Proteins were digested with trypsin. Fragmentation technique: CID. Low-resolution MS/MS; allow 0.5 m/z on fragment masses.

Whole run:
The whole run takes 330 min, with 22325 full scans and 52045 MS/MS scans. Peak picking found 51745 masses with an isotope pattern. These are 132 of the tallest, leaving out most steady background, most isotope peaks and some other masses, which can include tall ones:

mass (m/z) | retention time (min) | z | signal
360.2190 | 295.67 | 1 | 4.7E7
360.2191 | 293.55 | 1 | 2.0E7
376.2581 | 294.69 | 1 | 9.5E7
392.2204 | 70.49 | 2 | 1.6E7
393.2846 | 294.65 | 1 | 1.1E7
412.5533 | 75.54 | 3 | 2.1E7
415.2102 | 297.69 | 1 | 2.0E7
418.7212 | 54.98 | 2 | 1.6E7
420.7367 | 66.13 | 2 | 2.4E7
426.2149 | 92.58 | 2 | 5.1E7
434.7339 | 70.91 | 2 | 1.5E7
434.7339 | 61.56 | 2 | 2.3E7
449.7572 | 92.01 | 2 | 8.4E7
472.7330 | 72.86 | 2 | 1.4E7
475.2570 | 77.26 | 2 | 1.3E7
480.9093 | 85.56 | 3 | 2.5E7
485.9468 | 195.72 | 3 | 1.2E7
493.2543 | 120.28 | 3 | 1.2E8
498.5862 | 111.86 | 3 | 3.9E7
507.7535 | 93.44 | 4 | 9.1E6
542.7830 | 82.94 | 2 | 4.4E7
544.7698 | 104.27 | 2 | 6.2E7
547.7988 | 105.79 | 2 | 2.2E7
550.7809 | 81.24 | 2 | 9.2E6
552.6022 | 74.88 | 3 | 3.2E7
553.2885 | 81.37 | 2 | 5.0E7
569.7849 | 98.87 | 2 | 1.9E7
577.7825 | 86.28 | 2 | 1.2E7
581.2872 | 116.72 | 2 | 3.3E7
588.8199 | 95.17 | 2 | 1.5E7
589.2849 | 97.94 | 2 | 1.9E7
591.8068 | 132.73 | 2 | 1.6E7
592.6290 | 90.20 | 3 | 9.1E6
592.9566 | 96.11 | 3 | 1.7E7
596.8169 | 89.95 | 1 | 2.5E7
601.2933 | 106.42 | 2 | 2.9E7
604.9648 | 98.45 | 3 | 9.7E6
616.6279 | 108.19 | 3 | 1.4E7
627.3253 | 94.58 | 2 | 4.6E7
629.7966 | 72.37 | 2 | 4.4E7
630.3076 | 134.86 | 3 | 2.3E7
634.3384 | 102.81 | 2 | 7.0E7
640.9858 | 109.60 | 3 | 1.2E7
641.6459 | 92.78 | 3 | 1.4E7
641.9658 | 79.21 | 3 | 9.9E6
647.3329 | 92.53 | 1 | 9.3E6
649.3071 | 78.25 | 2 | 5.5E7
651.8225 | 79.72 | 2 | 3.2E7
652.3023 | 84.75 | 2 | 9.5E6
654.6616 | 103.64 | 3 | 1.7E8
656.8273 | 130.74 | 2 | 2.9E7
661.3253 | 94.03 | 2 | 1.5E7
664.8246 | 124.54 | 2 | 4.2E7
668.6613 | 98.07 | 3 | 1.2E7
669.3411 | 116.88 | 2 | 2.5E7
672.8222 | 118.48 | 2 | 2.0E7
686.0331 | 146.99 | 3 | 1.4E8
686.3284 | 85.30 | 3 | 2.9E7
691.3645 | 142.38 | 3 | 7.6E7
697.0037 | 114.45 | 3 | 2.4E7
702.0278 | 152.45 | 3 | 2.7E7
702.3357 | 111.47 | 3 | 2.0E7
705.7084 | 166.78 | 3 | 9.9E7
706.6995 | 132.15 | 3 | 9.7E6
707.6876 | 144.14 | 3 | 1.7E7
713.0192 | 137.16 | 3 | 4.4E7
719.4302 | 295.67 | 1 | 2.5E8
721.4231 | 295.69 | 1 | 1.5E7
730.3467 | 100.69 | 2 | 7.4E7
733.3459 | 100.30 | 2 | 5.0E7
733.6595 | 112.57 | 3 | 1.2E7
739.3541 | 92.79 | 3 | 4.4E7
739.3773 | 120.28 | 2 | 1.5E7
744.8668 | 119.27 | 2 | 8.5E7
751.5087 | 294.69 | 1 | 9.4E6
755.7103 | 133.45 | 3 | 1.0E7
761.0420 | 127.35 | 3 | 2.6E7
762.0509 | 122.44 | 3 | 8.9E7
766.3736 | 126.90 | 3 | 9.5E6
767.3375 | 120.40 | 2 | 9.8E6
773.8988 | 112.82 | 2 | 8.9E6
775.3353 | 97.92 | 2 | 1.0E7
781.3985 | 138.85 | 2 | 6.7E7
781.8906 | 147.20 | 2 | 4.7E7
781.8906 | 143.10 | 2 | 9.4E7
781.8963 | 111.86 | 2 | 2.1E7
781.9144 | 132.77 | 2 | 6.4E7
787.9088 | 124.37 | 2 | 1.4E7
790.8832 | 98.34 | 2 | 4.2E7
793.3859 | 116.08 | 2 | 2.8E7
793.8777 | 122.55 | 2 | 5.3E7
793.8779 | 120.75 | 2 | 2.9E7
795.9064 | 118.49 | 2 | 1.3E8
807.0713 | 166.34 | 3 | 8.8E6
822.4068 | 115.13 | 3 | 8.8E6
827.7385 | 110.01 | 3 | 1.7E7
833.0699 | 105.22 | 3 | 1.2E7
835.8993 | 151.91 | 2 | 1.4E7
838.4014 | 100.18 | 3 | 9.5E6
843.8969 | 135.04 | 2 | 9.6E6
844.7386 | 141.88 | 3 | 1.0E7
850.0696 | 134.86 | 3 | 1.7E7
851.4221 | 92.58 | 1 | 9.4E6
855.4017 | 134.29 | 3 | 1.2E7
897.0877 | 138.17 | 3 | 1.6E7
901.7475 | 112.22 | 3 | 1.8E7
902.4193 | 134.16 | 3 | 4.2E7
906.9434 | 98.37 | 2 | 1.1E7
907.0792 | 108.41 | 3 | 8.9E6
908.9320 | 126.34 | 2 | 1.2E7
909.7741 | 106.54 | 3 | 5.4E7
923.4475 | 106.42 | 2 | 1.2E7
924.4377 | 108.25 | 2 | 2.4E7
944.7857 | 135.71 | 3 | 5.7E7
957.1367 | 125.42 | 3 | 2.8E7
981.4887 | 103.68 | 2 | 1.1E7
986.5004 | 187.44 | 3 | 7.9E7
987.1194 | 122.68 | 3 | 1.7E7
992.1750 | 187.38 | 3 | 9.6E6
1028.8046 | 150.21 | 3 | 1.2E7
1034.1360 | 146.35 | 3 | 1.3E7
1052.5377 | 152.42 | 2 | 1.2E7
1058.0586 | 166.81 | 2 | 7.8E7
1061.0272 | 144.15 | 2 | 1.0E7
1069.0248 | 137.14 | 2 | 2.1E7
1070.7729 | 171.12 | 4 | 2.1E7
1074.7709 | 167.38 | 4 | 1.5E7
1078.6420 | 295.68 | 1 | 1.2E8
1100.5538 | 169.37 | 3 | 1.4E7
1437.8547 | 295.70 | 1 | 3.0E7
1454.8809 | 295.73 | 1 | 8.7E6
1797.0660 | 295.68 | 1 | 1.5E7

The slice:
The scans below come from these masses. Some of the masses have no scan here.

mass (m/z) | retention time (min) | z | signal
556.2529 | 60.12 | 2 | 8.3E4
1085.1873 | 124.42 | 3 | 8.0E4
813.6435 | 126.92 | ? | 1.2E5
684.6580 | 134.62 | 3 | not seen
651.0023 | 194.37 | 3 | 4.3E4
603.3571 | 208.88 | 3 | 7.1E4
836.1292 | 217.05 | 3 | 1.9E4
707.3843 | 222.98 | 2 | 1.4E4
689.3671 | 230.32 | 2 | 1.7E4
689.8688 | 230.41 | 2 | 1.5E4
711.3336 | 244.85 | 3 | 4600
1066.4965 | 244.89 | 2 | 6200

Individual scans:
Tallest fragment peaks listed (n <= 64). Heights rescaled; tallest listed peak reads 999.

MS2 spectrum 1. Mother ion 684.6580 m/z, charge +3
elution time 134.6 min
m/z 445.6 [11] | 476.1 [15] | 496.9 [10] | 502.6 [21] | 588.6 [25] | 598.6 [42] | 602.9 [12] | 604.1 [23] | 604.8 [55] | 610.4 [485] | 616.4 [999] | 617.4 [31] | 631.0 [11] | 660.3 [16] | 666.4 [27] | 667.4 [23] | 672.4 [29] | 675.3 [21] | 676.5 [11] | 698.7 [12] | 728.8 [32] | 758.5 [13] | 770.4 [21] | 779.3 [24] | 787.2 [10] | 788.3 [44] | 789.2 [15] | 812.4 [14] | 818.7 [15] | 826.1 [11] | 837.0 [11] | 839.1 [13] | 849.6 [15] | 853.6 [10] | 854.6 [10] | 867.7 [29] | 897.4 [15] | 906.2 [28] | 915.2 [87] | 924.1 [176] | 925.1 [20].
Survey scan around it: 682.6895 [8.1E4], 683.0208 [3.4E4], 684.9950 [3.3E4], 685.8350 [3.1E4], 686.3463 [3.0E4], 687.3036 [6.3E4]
Interpreted peaks: nothing assigned
Ranked matches: unidentified

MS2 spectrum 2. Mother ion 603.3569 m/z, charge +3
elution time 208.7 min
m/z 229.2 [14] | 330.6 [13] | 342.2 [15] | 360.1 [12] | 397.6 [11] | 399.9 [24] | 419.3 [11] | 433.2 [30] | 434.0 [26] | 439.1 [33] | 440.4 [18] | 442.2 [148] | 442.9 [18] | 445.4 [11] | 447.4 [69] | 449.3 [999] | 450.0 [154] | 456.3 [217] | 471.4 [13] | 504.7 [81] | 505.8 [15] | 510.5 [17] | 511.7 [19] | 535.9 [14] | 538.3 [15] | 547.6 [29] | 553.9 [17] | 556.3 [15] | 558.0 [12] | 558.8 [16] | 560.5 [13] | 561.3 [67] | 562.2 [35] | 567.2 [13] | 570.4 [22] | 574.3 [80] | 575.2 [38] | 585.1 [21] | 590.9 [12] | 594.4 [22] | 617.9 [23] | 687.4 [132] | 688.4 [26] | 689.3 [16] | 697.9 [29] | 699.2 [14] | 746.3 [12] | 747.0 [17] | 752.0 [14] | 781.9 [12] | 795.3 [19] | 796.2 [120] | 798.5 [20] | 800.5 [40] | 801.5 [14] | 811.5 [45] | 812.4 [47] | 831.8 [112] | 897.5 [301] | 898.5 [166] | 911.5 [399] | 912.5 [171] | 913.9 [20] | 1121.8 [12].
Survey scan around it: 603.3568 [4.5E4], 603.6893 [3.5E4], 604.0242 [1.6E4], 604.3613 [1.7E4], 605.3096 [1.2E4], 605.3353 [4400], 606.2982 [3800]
Interpreted peaks: 574.3 is y5, 687.4 is y6, 800.5 is y7, 897.5 is y8, 449.3 is y8²⁺, 697.9 is y12²⁺, 811.5 is y14²⁺, 798.5 is b7, 399.9 is b7²⁺, 911.5 is b8, 456.3 is b8²⁺, 504.7 is b9²⁺, 561.3 is b10²⁺, 617.9 is b11²⁺, 796.2 is b14²⁺, 831.8 is b15²⁺, 447.4 is b8-H2O²⁺, 575.2 is y5 M+1, 688.4 is y6 M+1, 801.5 is y7 M+1, 898.5 is y8 M+1, 912.5 is b8 M+1
Ranked matches:
* VSNIRDLLPILEQVAK	99%

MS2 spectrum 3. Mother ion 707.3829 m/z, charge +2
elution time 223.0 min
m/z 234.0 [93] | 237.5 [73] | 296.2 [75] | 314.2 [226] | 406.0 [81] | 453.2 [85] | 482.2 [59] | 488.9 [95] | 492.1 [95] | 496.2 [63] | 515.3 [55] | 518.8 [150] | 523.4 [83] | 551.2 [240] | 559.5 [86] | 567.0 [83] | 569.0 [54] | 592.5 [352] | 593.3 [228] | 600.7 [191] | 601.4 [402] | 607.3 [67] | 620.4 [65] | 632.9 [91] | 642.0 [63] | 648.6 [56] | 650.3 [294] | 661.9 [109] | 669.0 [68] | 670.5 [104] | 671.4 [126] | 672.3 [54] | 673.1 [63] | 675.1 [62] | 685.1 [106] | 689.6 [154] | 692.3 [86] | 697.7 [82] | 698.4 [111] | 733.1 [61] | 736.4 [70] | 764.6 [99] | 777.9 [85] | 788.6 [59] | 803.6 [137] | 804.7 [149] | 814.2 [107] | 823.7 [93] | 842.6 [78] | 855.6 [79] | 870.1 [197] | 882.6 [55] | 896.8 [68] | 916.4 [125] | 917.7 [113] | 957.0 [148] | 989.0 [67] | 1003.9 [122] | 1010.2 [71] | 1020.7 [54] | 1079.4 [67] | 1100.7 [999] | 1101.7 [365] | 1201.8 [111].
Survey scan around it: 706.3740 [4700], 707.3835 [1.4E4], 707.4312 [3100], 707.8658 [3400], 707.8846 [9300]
Interpreted peaks: 559.5 is y5, 803.6 is y7, 1003.9 is y9, 1100.7 is y10, 551.2 is y10²⁺, 1201.8 is y11, 601.4 is y11²⁺, 650.3 is y12²⁺, 314.2 is b3, 855.6 is b8, 592.5 is y11-H2O²⁺, 296.2 is b3-H2O, 698.4 is precursor-H2O²⁺, 1101.7 is y10 M+1
Ranked matches:
* DPTPSLMIADLLK	99%

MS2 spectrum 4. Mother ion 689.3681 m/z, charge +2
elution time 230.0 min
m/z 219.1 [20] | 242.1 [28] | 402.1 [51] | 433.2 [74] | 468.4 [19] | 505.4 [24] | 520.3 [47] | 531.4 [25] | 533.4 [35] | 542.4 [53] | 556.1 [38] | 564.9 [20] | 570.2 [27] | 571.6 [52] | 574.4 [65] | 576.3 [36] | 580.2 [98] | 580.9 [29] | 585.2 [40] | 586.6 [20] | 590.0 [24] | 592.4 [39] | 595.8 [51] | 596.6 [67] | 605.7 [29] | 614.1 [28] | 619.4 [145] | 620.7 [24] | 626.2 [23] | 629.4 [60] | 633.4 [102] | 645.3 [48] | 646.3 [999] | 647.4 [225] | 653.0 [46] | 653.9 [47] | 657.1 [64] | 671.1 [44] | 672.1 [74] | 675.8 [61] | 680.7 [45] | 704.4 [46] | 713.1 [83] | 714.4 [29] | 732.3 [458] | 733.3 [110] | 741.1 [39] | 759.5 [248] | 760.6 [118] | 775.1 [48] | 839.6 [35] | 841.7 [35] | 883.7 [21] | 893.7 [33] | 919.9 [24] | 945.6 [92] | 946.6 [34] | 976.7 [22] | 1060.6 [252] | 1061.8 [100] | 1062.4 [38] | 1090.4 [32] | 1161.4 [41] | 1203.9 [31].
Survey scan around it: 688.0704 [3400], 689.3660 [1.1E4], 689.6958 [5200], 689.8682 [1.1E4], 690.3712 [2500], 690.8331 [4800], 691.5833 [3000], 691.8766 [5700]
Interpreted peaks: 646.3 is y5, 759.5 is y6, 945.6 is y7, 1060.6 is y8, 580.2 is y9²⁺, 219.1 is b2, 433.2 is b4, 619.4 is b5, 732.3 is b6, 531.4 is y4-H2O, 629.4 is y5-NH3, 714.4 is b6-H2O, 704.4 is a6, 647.4 is y5 M+1, 733.3 is b6 M+1, 760.6 is y6 M+1, 946.6 is y7 M+1, 1061.8 is y8 M+1
Ranked matches:
* FAVDWLPFLNR	99%

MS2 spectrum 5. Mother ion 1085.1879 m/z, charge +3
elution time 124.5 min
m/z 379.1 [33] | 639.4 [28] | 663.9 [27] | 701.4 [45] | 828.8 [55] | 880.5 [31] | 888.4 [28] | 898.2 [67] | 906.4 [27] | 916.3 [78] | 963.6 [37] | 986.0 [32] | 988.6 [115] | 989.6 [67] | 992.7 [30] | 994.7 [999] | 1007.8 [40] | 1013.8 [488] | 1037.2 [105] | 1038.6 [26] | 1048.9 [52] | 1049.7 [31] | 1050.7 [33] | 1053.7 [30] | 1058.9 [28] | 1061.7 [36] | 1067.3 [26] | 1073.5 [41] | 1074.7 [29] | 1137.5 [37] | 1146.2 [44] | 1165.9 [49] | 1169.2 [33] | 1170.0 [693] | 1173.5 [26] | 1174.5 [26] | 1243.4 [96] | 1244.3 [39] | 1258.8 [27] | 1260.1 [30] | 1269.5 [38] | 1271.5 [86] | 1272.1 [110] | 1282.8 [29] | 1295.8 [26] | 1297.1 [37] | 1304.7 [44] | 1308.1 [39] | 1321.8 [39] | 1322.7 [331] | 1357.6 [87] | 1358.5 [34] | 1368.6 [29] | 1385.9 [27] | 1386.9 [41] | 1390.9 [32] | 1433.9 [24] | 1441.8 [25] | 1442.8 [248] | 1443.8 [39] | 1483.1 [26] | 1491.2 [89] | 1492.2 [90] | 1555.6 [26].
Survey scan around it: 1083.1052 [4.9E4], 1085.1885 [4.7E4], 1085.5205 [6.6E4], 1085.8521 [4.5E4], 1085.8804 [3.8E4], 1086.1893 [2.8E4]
Interpreted peaks: 639.4 is y7, 906.4 is y10, 963.6 is y11, 828.8 is y19²⁺, 1170.0 is y27²⁺, 1243.4 is y28²⁺, 1272.1 is y29²⁺, 1357.6 is y31²⁺, 1442.8 is y33²⁺, 1491.2 is y34²⁺, 994.7 is y34³⁺, 1037.2 is y36³⁺, 916.3 is b11, 1053.7 is b25²⁺, 1146.2 is b27²⁺, 1174.5 is b28²⁺, 1308.1 is b31²⁺, 988.6 is y34-H2O³⁺, 1013.8 is y23²⁺ or y35³⁺
Ranked matches:
* GSAGPP[+15.9949]GATGFP[+15.9949]GAAGRVGPP[+15.9949]GPSGNAGPP[+15.9949]GPP[+15.9949]GPAGK	35%

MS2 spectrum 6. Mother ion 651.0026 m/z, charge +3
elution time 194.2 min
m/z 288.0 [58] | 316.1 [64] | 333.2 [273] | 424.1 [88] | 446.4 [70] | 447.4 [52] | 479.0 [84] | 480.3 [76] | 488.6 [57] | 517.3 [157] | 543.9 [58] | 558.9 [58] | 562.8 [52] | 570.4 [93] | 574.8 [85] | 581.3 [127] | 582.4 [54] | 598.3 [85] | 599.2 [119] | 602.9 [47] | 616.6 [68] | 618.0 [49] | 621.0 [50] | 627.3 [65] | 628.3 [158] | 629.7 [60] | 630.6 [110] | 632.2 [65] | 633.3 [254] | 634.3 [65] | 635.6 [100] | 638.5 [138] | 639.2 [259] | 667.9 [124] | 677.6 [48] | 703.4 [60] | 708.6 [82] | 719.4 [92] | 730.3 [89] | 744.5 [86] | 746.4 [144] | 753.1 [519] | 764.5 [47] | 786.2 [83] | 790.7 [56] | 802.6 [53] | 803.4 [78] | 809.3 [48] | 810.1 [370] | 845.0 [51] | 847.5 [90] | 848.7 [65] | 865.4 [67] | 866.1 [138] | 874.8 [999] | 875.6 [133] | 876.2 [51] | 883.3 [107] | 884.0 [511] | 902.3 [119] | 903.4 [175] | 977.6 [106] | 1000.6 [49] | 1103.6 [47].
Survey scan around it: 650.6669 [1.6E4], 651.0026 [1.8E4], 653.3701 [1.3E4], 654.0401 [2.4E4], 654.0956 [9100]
Interpreted peaks: 333.2 is y2, 446.4 is y3, 517.3 is y4, 746.4 is y6, 847.5 is y7, 574.8 is y10²⁺, 883.3 is y16²⁺, 598.3 is b6, 903.4 is b9, 1103.6 is b11, 602.9 is b12²⁺, 753.1 is b15²⁺, 809.3 is b16²⁺, 902.3 is b17²⁺, 628.3 is y5-NH3, 667.9 is y12-H2O²⁺, 581.3 is b6-NH3, 479.0 is b10-H2O²⁺, 708.6 is b14-H2O²⁺, 582.4 is b6-NH3 M+1
Ranked matches:
* AIADNIGFTAETTQAIWK via the M+1 peak	99%

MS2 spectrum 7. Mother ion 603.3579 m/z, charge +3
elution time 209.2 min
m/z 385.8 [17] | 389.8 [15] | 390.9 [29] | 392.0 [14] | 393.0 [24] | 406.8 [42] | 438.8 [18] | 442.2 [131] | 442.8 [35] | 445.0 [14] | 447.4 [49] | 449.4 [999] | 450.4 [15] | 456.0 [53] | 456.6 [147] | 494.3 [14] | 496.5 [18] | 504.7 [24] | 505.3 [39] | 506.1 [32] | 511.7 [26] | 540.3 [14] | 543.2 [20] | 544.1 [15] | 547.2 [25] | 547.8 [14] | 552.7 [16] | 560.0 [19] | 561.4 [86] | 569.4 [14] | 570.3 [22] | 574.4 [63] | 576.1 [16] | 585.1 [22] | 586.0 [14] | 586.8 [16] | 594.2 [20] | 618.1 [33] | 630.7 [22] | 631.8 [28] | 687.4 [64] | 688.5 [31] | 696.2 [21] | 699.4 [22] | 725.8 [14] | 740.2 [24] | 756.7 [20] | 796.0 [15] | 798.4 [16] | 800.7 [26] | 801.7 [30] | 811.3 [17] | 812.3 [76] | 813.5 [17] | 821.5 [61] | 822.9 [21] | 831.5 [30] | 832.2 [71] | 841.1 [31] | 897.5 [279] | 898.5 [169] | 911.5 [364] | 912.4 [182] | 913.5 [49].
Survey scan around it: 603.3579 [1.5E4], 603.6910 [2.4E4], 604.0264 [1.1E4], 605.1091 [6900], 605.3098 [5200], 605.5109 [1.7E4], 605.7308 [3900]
Same precursor as scan 2 and at about the same time. Shared peaks include scan 2's b8, b8²⁺, b10²⁺, b15²⁺, y5, y6, y8 and y8²⁺.
Interpreted peaks: 574.4 is y5, 687.4 is y6, 897.5 is y8, 449.4 is y8²⁺, 570.3 is b5, 911.5 is b8, 456.6 is b8²⁺, 561.4 is b10²⁺, 831.5 is b15²⁺, 688.5 is y6 M+1, 898.5 is y8 M+1, 912.4 is b8 M+1
Ranked matches:
* VSNIRDLLPILEQVAK	99%

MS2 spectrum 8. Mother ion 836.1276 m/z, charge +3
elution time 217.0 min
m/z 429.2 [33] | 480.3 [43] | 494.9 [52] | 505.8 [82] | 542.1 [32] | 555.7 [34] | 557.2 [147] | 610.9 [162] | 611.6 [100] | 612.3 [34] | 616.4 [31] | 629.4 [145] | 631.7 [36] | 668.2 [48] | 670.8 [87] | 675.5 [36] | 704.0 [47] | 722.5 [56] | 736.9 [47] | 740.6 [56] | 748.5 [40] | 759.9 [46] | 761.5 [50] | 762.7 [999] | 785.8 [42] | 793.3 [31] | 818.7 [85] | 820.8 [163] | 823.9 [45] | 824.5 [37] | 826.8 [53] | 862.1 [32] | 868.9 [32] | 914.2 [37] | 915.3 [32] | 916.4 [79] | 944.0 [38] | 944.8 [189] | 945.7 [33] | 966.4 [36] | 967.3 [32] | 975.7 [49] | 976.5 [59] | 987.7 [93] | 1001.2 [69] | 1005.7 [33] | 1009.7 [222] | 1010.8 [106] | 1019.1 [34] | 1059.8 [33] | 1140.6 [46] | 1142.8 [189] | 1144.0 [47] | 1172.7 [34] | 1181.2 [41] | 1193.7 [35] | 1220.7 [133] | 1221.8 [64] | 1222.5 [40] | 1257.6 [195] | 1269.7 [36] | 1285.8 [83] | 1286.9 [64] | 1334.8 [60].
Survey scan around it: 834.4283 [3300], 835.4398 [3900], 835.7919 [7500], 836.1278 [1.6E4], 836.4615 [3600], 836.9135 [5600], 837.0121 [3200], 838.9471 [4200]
Interpreted peaks: 557.2 is y5, 1009.7 is y9, 505.8 is y9²⁺, 1220.7 is y11, 610.9 is y11²⁺, 1334.8 is y12, 987.7 is b9, 1285.8 is b12, 862.1 is b16²⁺, 762.7 is y21-H2O³⁺, 1010.8 is y9 M+1, 1221.8 is y11 M+1, 1286.9 is b12 M+1
Ranked matches:
* MADKPIIFALANPNPEILPELAK via the M+1 peak	90%

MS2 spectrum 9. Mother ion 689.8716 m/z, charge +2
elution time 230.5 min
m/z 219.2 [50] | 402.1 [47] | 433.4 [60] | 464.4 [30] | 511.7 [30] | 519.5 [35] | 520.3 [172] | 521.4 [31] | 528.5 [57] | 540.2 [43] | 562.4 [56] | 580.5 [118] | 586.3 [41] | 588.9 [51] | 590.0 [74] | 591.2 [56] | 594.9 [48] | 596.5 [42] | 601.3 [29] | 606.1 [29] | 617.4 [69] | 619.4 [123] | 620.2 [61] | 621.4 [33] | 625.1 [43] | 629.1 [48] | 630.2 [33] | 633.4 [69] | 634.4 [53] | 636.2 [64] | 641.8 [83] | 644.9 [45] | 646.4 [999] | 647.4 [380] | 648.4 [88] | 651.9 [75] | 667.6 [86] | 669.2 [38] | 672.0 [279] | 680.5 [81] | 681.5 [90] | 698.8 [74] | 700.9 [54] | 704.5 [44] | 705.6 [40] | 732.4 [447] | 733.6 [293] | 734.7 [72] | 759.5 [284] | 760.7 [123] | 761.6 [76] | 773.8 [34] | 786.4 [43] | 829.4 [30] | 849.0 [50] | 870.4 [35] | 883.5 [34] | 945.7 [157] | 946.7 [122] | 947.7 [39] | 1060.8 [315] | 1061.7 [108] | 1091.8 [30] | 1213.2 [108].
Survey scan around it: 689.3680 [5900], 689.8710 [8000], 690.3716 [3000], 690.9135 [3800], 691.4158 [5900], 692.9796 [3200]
Interpreted peaks: 646.4 is y5, 759.5 is y6, 945.7 is y7, 1060.8 is y8, 580.5 is y9²⁺, 219.2 is b2, 433.4 is b4, 619.4 is b5, 732.4 is b6, 829.4 is b7, 601.3 is b5-H2O, 704.5 is a6, 680.5 is precursor-H2O²⁺, 620.2 is b5 M+1, 647.4 is y5 M+1, 760.7 is y6 M+1, 946.7 is y7 M+1, 1061.7 is y8 M+1
Ranked matches:
* FAVDWLPFLNR via the M+1 peak	99%

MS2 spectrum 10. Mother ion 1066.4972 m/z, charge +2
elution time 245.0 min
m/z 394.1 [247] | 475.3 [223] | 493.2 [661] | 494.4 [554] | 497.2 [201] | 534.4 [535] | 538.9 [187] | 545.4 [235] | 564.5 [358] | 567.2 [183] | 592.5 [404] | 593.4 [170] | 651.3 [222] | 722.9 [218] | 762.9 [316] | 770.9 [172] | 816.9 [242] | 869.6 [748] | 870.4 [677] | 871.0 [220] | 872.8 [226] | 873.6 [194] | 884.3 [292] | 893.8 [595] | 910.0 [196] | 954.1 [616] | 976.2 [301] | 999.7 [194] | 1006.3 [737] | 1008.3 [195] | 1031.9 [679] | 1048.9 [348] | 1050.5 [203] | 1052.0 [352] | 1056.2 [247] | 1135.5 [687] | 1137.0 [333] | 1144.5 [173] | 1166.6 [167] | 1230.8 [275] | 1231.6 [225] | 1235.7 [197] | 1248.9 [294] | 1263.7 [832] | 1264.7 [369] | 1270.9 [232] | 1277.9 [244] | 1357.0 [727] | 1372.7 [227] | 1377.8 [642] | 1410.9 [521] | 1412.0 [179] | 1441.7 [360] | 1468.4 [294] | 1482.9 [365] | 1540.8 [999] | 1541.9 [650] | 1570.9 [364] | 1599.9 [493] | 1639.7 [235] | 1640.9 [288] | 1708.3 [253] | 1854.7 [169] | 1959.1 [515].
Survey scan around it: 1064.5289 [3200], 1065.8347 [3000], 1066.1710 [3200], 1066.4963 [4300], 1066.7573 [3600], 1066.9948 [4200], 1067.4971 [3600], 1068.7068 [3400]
Interpreted peaks: 534.4 is y4, 869.6 is y7, 1135.5 is y9, 1377.8 is y11, 1540.8 is y12, 770.9 is y12²⁺, 493.2 is b5, 592.5 is b6, 1263.7 is b11, 1410.9 is b12, 1230.8 is y10-H2O, 475.3 is b5-H2O, 1235.7 is a11, 593.4 is b6 M+1, 1264.7 is b11 M+1, 1412.0 is b12 M+1, 1541.9 is y12 M+1
Ranked matches:
* [-17.0265]-QAPNVVYELEHFGMPFDR	99%

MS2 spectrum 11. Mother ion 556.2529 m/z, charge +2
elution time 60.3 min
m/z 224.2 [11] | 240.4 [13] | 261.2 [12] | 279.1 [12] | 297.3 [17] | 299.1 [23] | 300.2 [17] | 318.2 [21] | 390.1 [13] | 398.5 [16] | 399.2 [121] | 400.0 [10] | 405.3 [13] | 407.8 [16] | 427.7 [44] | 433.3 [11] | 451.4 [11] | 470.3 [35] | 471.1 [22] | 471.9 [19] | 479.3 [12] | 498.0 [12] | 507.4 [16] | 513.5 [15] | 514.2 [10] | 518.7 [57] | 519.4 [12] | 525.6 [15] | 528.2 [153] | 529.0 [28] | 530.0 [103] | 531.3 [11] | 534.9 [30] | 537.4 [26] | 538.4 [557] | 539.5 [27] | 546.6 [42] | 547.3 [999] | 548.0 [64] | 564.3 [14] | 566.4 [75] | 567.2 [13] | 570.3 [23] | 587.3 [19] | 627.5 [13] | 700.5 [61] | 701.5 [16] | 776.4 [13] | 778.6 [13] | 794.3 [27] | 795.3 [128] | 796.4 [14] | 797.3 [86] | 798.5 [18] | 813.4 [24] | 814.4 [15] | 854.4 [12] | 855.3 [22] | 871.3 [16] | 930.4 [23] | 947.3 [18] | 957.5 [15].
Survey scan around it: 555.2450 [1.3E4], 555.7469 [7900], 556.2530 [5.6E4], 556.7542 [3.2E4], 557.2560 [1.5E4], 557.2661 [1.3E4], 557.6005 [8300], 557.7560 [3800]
Interpreted peaks: 318.2 is y3, 530.0 is y5, 700.5 is y7, 797.3 is y8, 399.2 is y8²⁺, 427.7 is y9²⁺, 528.2 is y11²⁺, 794.3 is b9, 570.3 is y6-NH3, 547.3 is precursor-H2O²⁺, 701.5 is y7 M+1, 798.5 is y8 M+1
Ranked matches:
* GP[+15.9949]SGPP[+15.9949]GPDGNK	70%

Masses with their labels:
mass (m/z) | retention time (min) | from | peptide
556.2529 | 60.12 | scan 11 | GP[+15.9949]SGPP[+15.9949]GPDGNK (uncertain)
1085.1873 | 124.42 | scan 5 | GSAGPP[+15.9949]GATGFP[+15.9949]GAAGRVGPP[+15.9949]GPSGNAGPP[+15.9949]GPP[+15.9949]GPAGK (only a guess)
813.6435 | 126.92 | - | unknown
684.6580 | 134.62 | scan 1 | unknown
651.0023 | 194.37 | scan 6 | AIADNIGFTAETTQAIWK via the M+1 peak
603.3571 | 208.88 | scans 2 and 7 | VSNIRDLLPILEQVAK
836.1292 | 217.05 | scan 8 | MADKPIIFALANPNPEILPELAK via the M+1 peak
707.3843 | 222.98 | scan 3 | DPTPSLMIADLLK
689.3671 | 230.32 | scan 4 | FAVDWLPFLNR
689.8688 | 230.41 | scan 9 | FAVDWLPFLNR via the M+1 peak
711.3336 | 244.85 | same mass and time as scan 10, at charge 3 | [-17.0265]-QAPNVVYELEHFGMPFDR
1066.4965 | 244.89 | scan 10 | [-17.0265]-QAPNVVYELEHFGMPFDR